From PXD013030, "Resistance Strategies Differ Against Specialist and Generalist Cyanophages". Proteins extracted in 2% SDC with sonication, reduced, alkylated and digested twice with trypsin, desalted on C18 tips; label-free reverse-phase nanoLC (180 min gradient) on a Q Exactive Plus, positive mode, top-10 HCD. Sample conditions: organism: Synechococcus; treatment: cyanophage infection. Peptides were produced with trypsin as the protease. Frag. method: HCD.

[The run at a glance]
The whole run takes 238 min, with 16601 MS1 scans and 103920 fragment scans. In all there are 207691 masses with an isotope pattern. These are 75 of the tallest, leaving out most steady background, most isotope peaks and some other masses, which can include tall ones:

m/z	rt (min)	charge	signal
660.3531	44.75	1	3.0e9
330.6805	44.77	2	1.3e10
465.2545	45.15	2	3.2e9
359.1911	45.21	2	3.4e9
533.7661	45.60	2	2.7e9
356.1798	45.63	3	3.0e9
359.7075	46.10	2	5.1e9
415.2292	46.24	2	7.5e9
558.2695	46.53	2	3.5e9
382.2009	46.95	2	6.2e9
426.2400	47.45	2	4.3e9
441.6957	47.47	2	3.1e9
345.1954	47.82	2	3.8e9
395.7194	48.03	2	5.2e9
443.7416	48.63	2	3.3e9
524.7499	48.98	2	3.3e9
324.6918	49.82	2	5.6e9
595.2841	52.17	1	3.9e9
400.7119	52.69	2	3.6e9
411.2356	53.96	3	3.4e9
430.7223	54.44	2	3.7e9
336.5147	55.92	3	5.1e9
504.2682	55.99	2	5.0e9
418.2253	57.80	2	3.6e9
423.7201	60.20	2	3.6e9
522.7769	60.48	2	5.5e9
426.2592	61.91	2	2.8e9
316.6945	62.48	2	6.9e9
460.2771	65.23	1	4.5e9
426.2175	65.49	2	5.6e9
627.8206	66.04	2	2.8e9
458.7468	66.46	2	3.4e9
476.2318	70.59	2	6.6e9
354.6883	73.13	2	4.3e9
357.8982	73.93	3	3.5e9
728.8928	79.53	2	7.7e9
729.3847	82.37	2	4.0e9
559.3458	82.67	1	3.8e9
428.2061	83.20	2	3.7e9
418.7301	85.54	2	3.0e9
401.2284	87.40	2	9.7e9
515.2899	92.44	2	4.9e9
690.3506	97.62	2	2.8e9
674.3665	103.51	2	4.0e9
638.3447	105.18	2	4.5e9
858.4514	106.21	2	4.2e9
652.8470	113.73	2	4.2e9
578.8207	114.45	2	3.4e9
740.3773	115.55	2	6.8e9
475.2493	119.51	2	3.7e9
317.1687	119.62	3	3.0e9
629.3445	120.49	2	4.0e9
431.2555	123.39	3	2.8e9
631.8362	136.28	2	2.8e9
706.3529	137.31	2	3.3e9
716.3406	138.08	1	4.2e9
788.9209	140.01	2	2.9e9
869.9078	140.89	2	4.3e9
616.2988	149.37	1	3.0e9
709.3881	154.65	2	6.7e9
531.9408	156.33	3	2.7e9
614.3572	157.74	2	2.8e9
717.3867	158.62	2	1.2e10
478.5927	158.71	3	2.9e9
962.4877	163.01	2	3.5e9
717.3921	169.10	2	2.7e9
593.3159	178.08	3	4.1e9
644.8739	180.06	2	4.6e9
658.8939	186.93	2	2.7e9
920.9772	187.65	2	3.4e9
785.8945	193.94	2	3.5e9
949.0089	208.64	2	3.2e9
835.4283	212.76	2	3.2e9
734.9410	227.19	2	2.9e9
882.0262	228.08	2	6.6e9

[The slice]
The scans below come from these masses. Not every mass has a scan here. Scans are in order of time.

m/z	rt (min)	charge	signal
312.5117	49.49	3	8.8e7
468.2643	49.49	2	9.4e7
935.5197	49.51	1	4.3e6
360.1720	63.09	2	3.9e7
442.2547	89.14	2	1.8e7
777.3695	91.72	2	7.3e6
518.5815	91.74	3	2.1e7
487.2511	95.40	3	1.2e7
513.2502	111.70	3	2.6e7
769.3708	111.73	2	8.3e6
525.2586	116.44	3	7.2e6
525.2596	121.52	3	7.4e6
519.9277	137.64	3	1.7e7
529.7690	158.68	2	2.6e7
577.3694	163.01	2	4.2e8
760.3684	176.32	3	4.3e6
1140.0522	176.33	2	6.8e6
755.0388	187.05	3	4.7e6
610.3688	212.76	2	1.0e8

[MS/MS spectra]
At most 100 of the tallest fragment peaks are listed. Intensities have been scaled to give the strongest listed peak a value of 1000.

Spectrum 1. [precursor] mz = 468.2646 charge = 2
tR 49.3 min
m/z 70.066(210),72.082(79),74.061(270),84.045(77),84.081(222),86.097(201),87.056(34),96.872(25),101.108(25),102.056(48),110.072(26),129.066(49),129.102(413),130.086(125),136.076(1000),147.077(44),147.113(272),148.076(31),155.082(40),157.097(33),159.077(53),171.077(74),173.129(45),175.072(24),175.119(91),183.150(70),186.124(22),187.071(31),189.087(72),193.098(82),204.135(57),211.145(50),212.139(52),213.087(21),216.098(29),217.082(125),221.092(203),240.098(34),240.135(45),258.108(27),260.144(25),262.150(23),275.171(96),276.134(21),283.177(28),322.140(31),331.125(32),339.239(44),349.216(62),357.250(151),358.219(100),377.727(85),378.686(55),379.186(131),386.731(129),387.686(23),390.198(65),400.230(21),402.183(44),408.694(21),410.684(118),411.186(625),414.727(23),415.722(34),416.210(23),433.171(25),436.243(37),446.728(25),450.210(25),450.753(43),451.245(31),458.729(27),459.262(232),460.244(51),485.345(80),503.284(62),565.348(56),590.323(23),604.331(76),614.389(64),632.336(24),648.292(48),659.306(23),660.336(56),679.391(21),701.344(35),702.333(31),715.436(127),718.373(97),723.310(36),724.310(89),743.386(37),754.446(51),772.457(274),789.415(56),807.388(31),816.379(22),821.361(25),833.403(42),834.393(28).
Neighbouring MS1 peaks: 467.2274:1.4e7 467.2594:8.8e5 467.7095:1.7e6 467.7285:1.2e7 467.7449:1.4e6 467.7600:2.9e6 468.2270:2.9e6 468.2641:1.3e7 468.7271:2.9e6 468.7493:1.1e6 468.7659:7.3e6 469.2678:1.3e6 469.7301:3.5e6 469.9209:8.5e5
Assigned peaks: y1 147.113, y3 357.250, y4 485.345, y5 614.389, y6 715.436, y6 2+ 358.219, y7 772.457, y7 2+ 386.731, b2 221.092, b3 322.140, b7 789.415, y1-H2O 129.102, y1-NH3 130.086, y3-H2O 339.239, y6-H2O 2+ 349.216, y7-H2O 754.446, y7-H2O 2+ 377.727, b4-H2O 433.171, b6-NH3 659.306, a2 193.098, precursor-H2O 2+ 459.262, internal GT 159.077, internal PL-CO 183.150, internal PL 211.145, P immonium 70.066, T immonium 74.061, E-H2O immonium 84.045, K-NH3 immonium 84.081, L/I immonium 86.097, K immonium 101.108, E immonium 102.056, Y immonium 136.076
Candidate sequences:
1. YGTEKPLK (firm)

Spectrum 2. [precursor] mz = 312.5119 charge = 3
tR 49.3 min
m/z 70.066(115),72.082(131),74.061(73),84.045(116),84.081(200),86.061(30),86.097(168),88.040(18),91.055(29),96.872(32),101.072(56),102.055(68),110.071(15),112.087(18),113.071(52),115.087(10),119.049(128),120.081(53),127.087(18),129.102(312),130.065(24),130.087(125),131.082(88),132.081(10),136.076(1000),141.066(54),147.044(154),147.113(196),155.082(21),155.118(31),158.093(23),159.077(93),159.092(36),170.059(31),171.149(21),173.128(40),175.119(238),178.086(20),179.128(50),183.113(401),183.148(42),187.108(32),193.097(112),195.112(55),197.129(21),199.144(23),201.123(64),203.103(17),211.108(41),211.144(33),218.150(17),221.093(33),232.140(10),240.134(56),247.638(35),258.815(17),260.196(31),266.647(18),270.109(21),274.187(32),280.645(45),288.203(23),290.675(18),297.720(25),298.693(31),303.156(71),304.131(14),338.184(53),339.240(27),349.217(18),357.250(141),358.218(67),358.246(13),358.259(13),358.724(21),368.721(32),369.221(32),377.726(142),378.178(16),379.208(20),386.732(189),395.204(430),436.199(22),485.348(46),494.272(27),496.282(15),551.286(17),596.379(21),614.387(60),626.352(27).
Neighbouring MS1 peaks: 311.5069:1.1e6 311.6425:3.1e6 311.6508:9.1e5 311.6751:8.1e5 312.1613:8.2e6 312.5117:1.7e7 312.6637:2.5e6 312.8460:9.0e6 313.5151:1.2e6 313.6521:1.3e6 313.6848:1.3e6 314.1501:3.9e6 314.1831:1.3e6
Same neutral mass as scan 1, in a different charge state and at about the same time. Recurring here: that scan's b2, y1, y3, y4, y5, y6 2+ and y7 2+.
Assigned peaks: y1 147.113, y1 2+ 74.061, y2 260.196, y3 357.250, y3 2+ 179.128, y4 485.348, y5 614.387, y6 2+ 358.218, y7 2+ 386.732, b2 221.093, b7 2+ 395.204, y1-H2O 129.102, y1-NH3 130.087, y3-H2O 339.240, y5-H2O 596.379, y5-H2O 2+ 298.693, y6-H2O 2+ 349.217, y7-H2O 2+ 377.726, b3-H2O 304.131, a2 193.097, internal GT-CO 131.082, internal GT-H2O 141.066, internal GT 159.077, internal PL-CO 183.148, internal PL 211.144, P immonium 70.066, E-H2O immonium 84.045, K-NH3 immonium 84.081, L/I immonium 86.097, E immonium 102.055, Y immonium 136.076
Candidate sequences:
1. YGTEKPLK (firm)

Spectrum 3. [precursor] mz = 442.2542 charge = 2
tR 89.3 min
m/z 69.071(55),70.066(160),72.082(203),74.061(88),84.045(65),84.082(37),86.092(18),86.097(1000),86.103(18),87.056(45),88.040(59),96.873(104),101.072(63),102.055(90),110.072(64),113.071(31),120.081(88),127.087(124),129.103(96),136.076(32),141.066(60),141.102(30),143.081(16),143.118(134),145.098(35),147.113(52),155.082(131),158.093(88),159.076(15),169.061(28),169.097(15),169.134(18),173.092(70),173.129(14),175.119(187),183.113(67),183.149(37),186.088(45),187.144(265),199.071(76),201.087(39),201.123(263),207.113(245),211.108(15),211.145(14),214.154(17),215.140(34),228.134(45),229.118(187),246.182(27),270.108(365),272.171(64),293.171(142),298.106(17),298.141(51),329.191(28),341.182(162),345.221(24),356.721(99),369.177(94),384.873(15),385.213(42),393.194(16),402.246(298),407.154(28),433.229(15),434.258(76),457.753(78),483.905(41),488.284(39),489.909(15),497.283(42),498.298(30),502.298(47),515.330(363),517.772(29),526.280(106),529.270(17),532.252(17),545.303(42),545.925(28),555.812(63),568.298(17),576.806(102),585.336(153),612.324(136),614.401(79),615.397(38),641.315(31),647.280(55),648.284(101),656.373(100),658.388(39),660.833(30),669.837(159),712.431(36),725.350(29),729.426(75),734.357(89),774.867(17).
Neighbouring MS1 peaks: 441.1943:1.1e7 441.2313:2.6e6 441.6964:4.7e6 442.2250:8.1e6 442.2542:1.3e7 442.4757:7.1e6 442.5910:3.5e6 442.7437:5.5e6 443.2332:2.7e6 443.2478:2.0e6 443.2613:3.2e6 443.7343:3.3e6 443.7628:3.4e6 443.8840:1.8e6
Assigned peaks: nothing assigned
Candidate sequences: no peptide assigned

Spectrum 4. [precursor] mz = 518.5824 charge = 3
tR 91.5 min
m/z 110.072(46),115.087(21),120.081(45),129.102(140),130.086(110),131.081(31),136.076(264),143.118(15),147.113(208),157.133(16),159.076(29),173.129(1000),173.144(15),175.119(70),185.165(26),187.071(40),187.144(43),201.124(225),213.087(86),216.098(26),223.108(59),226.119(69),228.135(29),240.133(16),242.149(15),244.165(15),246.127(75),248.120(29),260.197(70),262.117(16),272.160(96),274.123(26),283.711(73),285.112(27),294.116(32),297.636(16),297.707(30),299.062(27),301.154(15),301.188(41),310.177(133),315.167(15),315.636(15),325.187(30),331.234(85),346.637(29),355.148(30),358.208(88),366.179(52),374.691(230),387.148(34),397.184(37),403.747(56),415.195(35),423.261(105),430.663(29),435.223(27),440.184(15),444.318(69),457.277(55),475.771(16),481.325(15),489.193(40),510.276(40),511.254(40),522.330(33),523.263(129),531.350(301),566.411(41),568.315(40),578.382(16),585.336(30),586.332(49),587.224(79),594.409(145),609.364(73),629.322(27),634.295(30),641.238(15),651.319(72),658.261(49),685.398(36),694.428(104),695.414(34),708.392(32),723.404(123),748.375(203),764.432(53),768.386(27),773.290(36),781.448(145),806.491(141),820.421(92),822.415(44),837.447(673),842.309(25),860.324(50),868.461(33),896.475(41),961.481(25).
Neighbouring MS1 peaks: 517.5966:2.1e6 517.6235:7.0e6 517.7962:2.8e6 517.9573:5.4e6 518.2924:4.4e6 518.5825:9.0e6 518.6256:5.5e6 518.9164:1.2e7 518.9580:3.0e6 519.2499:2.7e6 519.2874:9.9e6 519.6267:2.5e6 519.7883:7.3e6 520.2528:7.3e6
Assigned peaks: y1 147.113, y2 260.197, y3 331.234, y4 444.318, y5 531.350, y7 781.448, y8 896.475, b2 216.098, b4 440.184, b5 587.224, b5 2+ 294.116, b6 658.261, b7 773.290, b7 2+ 387.148, b8 860.324, b8 2+ 430.663, y1-H2O 129.102, y1-NH3 130.086, b5-H2O 2+ 285.112, b6-NH3 641.238, b8-H2O 842.309, internal SLA 272.160, internal YSLA 435.223, H immonium 110.072, Y immonium 136.076
Candidate sequences:
1. NTHSM(+15.99)ADSYSLAIK (firm)
Probably mixed in: EKPQVGEVVQVGPGK [z=3] - y3 301.188, y4 358.208, y5 457.277, y6 585.336, b7 768.386

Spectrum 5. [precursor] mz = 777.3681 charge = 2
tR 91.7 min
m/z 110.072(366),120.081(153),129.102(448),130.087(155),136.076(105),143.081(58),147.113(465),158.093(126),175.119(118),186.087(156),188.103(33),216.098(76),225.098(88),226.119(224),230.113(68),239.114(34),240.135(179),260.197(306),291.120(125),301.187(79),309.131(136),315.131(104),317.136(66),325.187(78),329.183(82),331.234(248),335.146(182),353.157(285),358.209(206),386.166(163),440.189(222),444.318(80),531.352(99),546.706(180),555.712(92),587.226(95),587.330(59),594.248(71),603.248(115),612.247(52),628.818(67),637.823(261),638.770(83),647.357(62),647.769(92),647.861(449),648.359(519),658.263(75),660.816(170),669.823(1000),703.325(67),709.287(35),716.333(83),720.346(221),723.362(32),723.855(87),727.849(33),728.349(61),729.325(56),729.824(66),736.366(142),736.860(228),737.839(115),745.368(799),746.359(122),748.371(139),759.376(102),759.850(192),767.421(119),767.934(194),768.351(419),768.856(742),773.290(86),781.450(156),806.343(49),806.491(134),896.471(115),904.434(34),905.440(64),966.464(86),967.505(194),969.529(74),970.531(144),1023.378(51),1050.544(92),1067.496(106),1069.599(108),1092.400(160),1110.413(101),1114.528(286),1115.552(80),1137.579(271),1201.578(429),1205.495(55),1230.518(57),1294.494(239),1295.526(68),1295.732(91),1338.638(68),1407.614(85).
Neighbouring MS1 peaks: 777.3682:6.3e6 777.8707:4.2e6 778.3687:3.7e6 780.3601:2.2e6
Same neutral mass as scan 4, at another charge and at about the same time. Shared peaks include that scan's b7, y1, y2, y3, y4, y5, y7 and y8.
Assigned peaks: y1 147.113, y2 260.197, y3 331.234, y4 444.318, y5 531.352, y7 781.450, y8 896.471, y9 967.505, y11 1201.578, y12 1338.638, y12 2+ 669.823, y13 2+ 720.346, b2 216.098, b3 353.157, b4 440.189, b5 587.226, b6 658.263, b7 773.290, b9 1023.378, b10 1110.413, b10 2+ 555.712, b12 2+ 647.769, b13 1407.614, y1-H2O 129.102, y1-NH3 130.087, y10-CH4SO 1050.544, y11-CH4SO 1137.579, y12-CH4SO 2+ 637.823, y12-H2O 2+ 660.816, b3-H2O 335.146, b7-CH4SO 709.287, b10-H2O 1092.400, b10-H2O 2+ 546.706, b11-H2O 1205.495, b11-H2O 2+ 603.248, b12-H2O 2+ 638.770, a2 188.103, precursor-CH4SO 2+ 745.368, precursor-NH3 2+ 768.856, internal HS 225.098, internal TH 239.114, H immonium 110.072, Y immonium 136.076
Candidate sequences:
1. NTHSM(+15.99)ADSYSLAIK (firm)

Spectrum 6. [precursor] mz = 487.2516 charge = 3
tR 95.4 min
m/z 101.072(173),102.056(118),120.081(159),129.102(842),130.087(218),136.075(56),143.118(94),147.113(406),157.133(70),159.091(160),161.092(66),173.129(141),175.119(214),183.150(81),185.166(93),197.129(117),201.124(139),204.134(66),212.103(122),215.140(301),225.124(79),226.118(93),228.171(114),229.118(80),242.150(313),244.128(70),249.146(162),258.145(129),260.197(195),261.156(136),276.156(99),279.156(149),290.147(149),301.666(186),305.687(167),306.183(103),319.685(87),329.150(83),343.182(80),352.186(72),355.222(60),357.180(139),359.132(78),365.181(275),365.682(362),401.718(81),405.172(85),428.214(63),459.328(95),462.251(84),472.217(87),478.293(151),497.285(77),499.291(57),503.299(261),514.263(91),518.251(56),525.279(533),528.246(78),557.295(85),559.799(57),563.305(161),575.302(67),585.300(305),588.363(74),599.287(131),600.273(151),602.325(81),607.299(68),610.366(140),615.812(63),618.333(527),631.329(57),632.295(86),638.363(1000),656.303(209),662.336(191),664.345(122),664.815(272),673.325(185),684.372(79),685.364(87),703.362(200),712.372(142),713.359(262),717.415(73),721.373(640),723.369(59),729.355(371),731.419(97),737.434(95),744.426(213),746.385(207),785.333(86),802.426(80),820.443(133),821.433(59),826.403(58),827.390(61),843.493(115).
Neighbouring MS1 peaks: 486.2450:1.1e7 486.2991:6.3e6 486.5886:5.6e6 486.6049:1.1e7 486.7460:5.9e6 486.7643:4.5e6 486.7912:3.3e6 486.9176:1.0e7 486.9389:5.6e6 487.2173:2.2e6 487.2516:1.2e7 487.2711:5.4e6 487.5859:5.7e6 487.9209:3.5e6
Assigned peaks: y1 147.113, y2 260.197, y4 503.299, y6 746.385, y10 2+ 615.812, y11 2+ 673.325, b2 229.118, b4 514.263, b5 585.300, b6 713.359, b6 2+ 357.180, b10 2+ 600.273, y1-H2O 129.102, y1-NH3 130.087, y6-NH3 729.355, y6-NH3 2+ 365.181, y10-NH3 2+ 607.299, y11-NH3 2+ 664.815, a2 201.124, a6 685.364, internal DREA 472.217, Q immonium 101.072, E immonium 102.056, W immonium 159.091, y6-NH3 2+ iso1 365.682
Candidate sequences:
1. LDREAQQDGWLK via the M+1 peak (firm)

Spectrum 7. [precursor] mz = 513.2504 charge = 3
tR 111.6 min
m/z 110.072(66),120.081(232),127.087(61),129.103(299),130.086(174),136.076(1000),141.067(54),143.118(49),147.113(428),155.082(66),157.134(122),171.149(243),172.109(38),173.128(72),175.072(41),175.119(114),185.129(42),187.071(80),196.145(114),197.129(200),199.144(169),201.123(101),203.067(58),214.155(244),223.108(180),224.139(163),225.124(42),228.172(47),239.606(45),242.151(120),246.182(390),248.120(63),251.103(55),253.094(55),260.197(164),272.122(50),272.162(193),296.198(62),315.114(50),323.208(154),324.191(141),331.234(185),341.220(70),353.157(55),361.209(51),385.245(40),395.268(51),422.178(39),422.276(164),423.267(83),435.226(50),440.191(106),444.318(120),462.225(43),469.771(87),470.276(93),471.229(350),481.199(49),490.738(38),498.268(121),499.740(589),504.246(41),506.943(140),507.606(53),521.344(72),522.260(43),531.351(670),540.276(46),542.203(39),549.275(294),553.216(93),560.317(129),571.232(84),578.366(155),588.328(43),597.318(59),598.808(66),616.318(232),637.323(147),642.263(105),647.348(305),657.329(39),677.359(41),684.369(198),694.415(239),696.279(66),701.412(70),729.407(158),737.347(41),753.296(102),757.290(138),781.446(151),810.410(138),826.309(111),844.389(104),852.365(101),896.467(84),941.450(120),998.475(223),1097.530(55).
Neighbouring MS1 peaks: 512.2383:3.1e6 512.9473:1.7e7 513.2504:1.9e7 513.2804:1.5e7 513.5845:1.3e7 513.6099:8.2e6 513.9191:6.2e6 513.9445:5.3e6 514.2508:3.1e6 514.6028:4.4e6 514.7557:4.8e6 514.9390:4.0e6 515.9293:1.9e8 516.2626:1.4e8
Against scan 5, the neutral mass is about 15.99 Da lighter. Recurring here: that scan's b4, y1, y2, y3, y4, y5, y7 and y8. Moved by the same mass: that scan's b5 to 571.232, b6 to 642.263, b7 to 757.290.
Assigned peaks: y1 147.113, y2 260.197, y3 331.234, y4 444.318, y5 531.351, y6 694.415, y7 781.446, y8 896.467, b3 353.157, b4 440.191, b5 571.232, b6 642.263, b7 757.290, y1-H2O 129.103, y1-NH3 130.086, b4-H2O 422.178, b5-H2O 553.216, b8-H2O 826.309, internal SLA 272.162, internal SLAI 385.245, internal YSLA 435.226, H immonium 110.072, Y immonium 136.076
Candidate sequences:
1. NTHSMADSYSLAIK (firm)
Probably mixed in: QLVVVGPC(+57.02)SVHDVK [z=3] - b2 242.151, y2 246.182, b3 341.220, y3 361.209, y4 498.268, y6 684.369, y8 941.450, y9 998.475

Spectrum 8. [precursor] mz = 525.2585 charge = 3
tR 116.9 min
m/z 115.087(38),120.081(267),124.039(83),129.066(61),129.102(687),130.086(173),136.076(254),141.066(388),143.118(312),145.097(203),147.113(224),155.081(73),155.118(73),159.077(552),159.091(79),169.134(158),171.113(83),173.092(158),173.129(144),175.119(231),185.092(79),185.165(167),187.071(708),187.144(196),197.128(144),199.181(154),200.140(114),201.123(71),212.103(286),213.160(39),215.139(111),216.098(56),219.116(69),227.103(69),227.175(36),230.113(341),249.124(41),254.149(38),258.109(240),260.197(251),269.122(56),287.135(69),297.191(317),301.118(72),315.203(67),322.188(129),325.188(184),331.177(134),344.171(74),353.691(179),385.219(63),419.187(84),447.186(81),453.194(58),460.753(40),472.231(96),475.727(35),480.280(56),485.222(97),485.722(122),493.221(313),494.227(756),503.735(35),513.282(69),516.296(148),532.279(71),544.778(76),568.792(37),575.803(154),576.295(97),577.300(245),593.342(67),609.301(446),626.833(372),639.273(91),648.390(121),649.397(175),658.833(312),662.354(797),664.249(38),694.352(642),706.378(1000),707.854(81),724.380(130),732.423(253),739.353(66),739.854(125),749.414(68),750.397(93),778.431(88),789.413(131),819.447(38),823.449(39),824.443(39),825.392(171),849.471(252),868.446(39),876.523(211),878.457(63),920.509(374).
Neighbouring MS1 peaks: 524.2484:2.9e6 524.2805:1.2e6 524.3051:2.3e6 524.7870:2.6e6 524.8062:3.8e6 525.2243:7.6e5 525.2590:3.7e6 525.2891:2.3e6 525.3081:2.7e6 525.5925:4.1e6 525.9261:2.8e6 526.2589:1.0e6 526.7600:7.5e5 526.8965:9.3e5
Assigned peaks: y1 175.119, y3 453.194, y3 2+ 227.103, y4 639.273, y8 2+ 544.778, y9 2+ 609.301, y10 2+ 658.833, y11 2+ 694.352, b2 187.071, b3 258.109, y7-CH4SO 868.446, y9-CH4SO 2+ 577.300, y10-CH4SO 2+ 626.833, y11-CH4SO 2+ 662.354, a2 159.077, a3 230.113, internal VER 385.219, W immonium 159.091
Candidate sequences:
1. GEAVERPPVWM(+15.99)MR (tentative)
2. GEAVERPPVWMM(+15.99)R (speculative)
These differ only in where the modification sits.
Probably mixed in: KAAFEIELK [z=2] - y1 147.113, b2 200.140, y2 260.197, y6 778.431, b7 789.413, y7 849.471, y8 920.509

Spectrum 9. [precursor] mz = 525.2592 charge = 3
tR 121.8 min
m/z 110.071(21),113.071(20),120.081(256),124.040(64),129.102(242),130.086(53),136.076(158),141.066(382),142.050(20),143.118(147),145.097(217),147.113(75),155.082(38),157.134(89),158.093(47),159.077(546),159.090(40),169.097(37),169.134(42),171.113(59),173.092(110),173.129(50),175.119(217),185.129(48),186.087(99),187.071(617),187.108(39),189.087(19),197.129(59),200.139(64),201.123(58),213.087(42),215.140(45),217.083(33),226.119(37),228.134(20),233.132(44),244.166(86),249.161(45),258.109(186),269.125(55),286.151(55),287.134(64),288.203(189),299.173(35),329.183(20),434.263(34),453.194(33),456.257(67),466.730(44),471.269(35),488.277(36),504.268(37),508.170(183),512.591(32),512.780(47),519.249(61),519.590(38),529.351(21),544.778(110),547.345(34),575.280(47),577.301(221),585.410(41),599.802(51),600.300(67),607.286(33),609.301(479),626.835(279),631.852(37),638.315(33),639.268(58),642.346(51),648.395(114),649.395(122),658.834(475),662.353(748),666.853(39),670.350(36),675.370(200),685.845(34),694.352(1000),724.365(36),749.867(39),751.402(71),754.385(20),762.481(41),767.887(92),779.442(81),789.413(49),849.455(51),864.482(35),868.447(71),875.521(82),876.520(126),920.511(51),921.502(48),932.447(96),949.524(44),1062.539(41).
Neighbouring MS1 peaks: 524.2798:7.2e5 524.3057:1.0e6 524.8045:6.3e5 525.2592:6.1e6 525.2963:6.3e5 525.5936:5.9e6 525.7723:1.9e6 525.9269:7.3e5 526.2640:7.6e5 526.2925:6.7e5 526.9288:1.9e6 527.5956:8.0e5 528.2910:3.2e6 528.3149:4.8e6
Assigned peaks: y1 175.119, y3 453.194, y4 639.268, y7 932.447, y7 2+ 466.730, y8 2+ 544.778, y9 2+ 609.301, y10 2+ 658.834, y11 2+ 694.352, b2 187.071, b3 258.109, y1-NH3 158.093, y4-CH4SO 575.280, y7-CH4SO 868.447, y8-CH4SO 2+ 512.780, y9-CH4SO 2+ 577.301, y9-H2O 2+ 600.300, y10-CH4SO 2+ 626.835, y11-CH4SO 2+ 662.353, y11-NH3 2+ 685.845, y12-H2O 2+ 749.867, a2 159.077, internal AVER 456.257, W immonium 159.090
Candidate sequences:
1. GEAVERPPVWM(+15.99)MR (fair)
2. GEAVERPPVWMM(+15.99)R (speculative)
These differ only in where the modification sits.

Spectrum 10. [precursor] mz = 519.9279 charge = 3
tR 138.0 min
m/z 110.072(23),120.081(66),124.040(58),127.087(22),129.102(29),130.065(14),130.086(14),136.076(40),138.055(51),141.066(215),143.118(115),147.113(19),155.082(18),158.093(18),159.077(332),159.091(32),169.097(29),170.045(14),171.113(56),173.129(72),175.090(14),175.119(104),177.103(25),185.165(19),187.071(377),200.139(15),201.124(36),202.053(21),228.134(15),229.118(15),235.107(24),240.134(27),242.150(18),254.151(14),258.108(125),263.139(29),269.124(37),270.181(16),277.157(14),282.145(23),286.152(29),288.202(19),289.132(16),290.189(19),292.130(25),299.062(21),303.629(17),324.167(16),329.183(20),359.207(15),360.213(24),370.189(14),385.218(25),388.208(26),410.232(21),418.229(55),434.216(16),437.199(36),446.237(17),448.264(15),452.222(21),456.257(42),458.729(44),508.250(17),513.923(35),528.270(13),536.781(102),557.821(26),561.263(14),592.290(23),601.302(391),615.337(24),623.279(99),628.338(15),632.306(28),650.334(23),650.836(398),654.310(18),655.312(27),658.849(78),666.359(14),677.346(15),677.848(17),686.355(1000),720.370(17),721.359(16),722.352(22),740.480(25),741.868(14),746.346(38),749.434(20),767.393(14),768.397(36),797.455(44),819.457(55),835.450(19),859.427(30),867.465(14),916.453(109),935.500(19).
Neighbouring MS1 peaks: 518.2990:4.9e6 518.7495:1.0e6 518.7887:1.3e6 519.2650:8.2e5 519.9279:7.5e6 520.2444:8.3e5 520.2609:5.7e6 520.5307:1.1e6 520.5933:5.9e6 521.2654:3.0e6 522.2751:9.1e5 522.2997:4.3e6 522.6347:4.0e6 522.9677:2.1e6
Assigned peaks: y1 175.119, y3 437.199, y4 623.279, y5 722.352, y7 916.453, y7 2+ 458.729, y8 2+ 536.781, y9 2+ 601.302, y10 2+ 650.836, y11 2+ 686.355, b2 187.071, b3 258.108, b7 2+ 370.189, b9 935.500, y1-NH3 158.093, y2-NH3 289.132, y4-NH3 2+ 303.629, y8-NH3 2+ 528.270, y11-H2O 2+ 677.346, y11-NH3 2+ 677.848, y12-H2O 2+ 741.868, b7-H2O 721.359, a2 159.077, precursor-H2O 3+ 513.923, internal AV-CO 143.118, internal AV 171.113, internal VE-CO 201.124, internal VE 229.118, internal ER 286.152, internal VER 385.218, internal AVER 456.257, W immonium 159.091
Candidate sequences:
1. GEAVERPPVWMMR (firm)

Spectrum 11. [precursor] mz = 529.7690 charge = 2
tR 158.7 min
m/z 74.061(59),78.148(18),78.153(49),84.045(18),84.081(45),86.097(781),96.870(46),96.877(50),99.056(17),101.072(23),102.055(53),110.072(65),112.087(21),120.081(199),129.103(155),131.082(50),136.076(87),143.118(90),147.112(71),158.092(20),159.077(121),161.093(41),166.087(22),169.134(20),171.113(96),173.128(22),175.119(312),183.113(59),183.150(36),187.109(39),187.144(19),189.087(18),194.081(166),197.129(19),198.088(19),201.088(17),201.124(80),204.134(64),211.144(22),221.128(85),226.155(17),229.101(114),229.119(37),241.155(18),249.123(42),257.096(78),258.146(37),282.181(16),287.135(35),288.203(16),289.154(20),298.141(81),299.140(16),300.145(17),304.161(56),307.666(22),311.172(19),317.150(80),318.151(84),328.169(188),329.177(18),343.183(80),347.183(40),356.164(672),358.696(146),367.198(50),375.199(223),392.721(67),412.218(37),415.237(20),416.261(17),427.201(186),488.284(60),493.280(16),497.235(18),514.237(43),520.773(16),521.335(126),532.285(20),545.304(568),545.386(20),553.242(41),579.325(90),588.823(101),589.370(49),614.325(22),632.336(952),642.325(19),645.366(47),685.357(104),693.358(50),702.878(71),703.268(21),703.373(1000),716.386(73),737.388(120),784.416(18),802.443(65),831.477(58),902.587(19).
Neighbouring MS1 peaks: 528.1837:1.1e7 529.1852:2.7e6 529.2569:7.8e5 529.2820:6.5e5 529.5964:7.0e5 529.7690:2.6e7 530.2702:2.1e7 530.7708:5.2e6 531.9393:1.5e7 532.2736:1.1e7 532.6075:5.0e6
Assigned peaks: y1 175.119, y2 304.161, y3 375.199, y4 488.284, y5 545.304, y6 632.336, y7 703.373, y8 802.443, b2 257.096, b3 356.164, b4 427.201, b5 514.237, y1-NH3 158.092, y2-NH3 287.135, y6-H2O 614.325, y6-H2O 2+ 307.666, y7-H2O 685.357, y7-H2O 2+ 343.183, y8-H2O 2+ 392.721, b6-H2O 553.242, a2 229.101, a3 328.169, internal AS-CO 131.082, internal VA-CO 143.118, internal AS 159.077, internal VA 171.113, internal AE 201.088, internal VAS 258.146, E-H2O immonium 84.045, L/I immonium 86.097, E immonium 102.055, R-NH3 immonium 112.087
Candidate sequences:
1. C(+39.99)LVASGLAER (fair)

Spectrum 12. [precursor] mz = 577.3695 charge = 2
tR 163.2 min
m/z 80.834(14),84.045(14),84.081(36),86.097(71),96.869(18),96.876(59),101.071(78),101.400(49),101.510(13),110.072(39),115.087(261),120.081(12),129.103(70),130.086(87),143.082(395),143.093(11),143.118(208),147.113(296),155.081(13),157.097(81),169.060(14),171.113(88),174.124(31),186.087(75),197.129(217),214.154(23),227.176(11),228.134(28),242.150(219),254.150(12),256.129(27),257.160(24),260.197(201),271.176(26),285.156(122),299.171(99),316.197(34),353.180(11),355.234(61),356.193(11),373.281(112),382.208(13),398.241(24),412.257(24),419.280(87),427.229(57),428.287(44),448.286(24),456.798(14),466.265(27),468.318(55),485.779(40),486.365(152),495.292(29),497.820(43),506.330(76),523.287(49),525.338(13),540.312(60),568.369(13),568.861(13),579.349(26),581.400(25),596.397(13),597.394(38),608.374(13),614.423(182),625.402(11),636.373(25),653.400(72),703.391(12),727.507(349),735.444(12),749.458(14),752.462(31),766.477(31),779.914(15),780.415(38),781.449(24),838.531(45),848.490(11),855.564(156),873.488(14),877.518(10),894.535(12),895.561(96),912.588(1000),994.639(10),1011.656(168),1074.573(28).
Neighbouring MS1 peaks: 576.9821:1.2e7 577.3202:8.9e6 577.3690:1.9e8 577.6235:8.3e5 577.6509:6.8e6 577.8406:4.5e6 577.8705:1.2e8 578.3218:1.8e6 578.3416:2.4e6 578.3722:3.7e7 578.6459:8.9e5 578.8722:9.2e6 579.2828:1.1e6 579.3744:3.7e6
Assigned peaks: y1 147.113, y2 260.197, y3 373.281, y4 486.365, y5 614.423, y6 727.507, y7 855.564, y7 2+ 428.287, y8 912.588, y8 2+ 456.798, y9 1011.656, y9 2+ 506.330, b2 143.082, b3 242.150, b4 299.171, b5 427.229, b6 540.312, b8 781.449, b9 894.535, y1-H2O 129.103, y1-NH3 130.086, y5-NH3 597.394, y8-NH3 895.561, y8-NH3 2+ 448.286, y9-NH3 2+ 497.820, b6-NH3 523.287, b9-NH3 877.518, a2 115.087, a3 214.154, a4 271.176, precursor-H2O 2+ 568.369, precursor-NH3 2+ 568.861, internal AV-CO 143.118, internal VG 157.097, internal AV 171.113, internal GQ 186.087, internal LL 227.176, internal AVG 228.134, internal VGQ 285.156, internal LQL 355.234, internal AVGQ 356.193, internal VGQL 398.241, internal LQLL 468.318, Q-NH3 immonium 84.045, K-NH3 immonium 84.081, L/I immonium 86.097, Q immonium 101.071
Candidate sequences:
1. AAVGQLQLLIK (firm)

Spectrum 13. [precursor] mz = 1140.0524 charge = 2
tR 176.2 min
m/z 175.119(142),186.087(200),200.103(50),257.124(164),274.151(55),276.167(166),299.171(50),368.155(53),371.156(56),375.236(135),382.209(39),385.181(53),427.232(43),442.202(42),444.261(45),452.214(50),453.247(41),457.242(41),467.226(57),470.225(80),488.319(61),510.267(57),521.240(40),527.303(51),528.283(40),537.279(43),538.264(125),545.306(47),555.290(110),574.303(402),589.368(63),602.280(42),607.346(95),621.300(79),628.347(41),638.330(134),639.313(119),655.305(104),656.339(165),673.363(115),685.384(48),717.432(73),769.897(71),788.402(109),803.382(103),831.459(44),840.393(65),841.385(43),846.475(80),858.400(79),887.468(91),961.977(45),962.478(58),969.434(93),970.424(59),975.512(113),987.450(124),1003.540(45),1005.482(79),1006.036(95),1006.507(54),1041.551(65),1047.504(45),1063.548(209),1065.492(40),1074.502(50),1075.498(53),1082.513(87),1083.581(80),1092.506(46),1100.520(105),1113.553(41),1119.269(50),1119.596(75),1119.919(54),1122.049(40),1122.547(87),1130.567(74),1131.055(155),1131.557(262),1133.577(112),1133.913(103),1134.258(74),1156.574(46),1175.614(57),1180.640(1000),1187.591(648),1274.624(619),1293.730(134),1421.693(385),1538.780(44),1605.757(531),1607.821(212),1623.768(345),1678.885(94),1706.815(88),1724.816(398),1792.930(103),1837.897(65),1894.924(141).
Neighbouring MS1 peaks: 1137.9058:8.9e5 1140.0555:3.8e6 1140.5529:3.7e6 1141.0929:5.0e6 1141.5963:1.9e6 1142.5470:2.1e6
Assigned peaks: y1 175.119, y2 276.167, y3 375.236, y4 488.319, y5 589.368, y6 717.432, y7 846.475, y8 975.512, y10 1187.591, y11 1274.624, y12 1421.693, y13 1623.768, y14 1724.816, y15 1837.897, y16 1894.924, y18 2+ 1047.504, b2 186.087, b3 257.124, b4 385.181, b5 442.202, b6 555.290, b7 656.339, b9 1005.482, b10 1092.506, y13-H2O 1605.757, y13-H2O 2+ 803.382, y14-H2O 1706.815, b4-NH3 368.155, b6-H2O 537.279, b6-NH3 538.264, b7-H2O 638.330, b7-NH3 639.313, b8-H2O 840.393, b8-NH3 841.385, b10-H2O 1074.502, precursor-H2O 2+ 1131.055, internal QA 200.103, internal QGL 299.171, b10-H2O iso1 1075.498, precursor-H2O 2+ iso1 1131.557
Candidate sequences:
1. GQAQGLTW(+15.99)FSPDEEQTLVTR (good)

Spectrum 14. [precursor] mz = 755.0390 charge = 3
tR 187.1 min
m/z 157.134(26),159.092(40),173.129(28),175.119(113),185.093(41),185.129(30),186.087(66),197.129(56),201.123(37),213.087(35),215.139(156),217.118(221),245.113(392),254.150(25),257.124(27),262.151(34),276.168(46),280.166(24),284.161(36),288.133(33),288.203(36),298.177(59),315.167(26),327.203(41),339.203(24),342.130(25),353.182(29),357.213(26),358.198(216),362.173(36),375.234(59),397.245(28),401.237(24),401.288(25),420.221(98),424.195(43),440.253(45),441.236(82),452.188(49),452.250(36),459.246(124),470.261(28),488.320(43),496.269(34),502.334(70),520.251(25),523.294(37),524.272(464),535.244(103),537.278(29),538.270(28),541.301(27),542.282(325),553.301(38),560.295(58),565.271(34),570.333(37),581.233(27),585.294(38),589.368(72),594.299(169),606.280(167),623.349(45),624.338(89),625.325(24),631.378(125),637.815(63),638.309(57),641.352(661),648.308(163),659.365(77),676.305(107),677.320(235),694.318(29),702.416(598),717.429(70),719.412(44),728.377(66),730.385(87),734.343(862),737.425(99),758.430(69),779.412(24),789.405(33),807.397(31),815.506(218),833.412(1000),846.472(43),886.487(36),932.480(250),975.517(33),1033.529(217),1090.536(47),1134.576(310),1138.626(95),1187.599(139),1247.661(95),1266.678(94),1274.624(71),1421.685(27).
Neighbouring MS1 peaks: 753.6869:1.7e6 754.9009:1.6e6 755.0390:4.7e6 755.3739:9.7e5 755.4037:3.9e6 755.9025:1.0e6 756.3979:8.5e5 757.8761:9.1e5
Relative to scan 13, this peptide measures about 16.00 Da lighter. The peaks in common include scan 13's y4, y5, y6, y7, y8, y10, y11 and y12.
Assigned peaks: y1 175.119, y2 276.168, y3 375.234, y4 488.320, y5 589.368, y6 717.429, y7 846.472, y8 975.517, y9 1090.536, y10 1187.599, y10 2+ 594.299, y11 1274.624, y11 2+ 637.815, y12 1421.685, b2 186.087, b3 257.124, y10-H2O 2+ 585.294, b5-H2O 424.195, b6-H2O 537.278, b6-NH3 538.270, W immonium 159.092
Candidate sequences:
1. GQAQGLTWFSPDEEQTLVTR (good)

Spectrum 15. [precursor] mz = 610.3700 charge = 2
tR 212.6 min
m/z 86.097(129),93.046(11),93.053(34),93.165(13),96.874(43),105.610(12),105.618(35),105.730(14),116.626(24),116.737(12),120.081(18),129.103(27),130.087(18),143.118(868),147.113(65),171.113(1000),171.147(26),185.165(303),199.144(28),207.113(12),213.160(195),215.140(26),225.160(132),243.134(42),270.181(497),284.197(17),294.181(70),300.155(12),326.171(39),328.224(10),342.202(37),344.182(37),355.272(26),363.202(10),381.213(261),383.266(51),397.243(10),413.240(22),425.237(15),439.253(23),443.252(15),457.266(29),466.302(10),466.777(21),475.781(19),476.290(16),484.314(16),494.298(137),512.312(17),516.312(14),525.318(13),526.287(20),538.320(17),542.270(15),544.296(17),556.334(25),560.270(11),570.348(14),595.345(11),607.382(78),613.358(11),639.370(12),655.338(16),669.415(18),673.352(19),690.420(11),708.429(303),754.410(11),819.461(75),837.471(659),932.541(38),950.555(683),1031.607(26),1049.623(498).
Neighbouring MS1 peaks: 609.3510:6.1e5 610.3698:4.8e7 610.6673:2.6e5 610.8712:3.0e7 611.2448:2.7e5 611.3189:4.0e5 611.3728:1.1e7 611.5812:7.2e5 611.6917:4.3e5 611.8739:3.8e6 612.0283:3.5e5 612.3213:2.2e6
Assigned peaks: y1 147.113, y2 294.181, y3 381.213, y4 494.298, y5 607.382, y6 708.429, y7 837.471, y8 950.555, y8 2+ 475.781, y9 1049.623, y9 2+ 525.318, b2 171.113, b3 270.181, b4 383.266, b5 512.312, b6 613.358, y1-H2O 129.103, y1-NH3 130.087, y3-H2O 363.202, y4-H2O 476.290, y6-H2O 690.420, y7-H2O 819.461, y8-H2O 932.541, y8-H2O 2+ 466.777, y9-H2O 1031.607, y9-H2O 2+ 516.312, b6-H2O 595.345, a2 143.118, a4 355.272, a5 484.314, internal VL-CO 185.165, internal VV 199.144, internal VL 213.160, internal TL 215.140, internal LE 243.134, internal LET-H2O 326.171, internal TLL 328.224, internal VLE 342.202, internal LET 344.182, internal VLET 443.252, internal LETL 457.266, L/I immonium 86.097, F immonium 120.081
Candidate sequences:
1. AVVLETLLSFK (firm)

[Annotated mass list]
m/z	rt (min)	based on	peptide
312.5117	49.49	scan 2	YGTEKPLK
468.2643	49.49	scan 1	YGTEKPLK
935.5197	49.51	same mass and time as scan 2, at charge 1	YGTEKPLK
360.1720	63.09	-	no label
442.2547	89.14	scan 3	no label
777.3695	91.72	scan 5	NTHSM(+15.99)ADSYSLAIK
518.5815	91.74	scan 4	NTHSM(+15.99)ADSYSLAIK
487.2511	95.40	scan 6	LDREAQQDGWLK via the M+1 peak
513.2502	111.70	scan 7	NTHSMADSYSLAIK
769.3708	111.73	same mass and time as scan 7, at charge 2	NTHSMADSYSLAIK
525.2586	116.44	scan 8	GEAVERPPVWM(+15.99)MR (site uncertain)
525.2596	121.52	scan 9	GEAVERPPVWM(+15.99)MR (site uncertain)
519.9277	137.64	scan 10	GEAVERPPVWMMR
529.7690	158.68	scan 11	C(+39.99)LVASGLAER (uncertain)
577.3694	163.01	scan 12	AAVGQLQLLIK
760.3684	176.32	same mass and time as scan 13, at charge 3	GQAQGLTW(+15.99)FSPDEEQTLVTR
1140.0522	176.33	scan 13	GQAQGLTW(+15.99)FSPDEEQTLVTR
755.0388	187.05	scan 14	GQAQGLTWFSPDEEQTLVTR
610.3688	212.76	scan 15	AVVLETLLSFK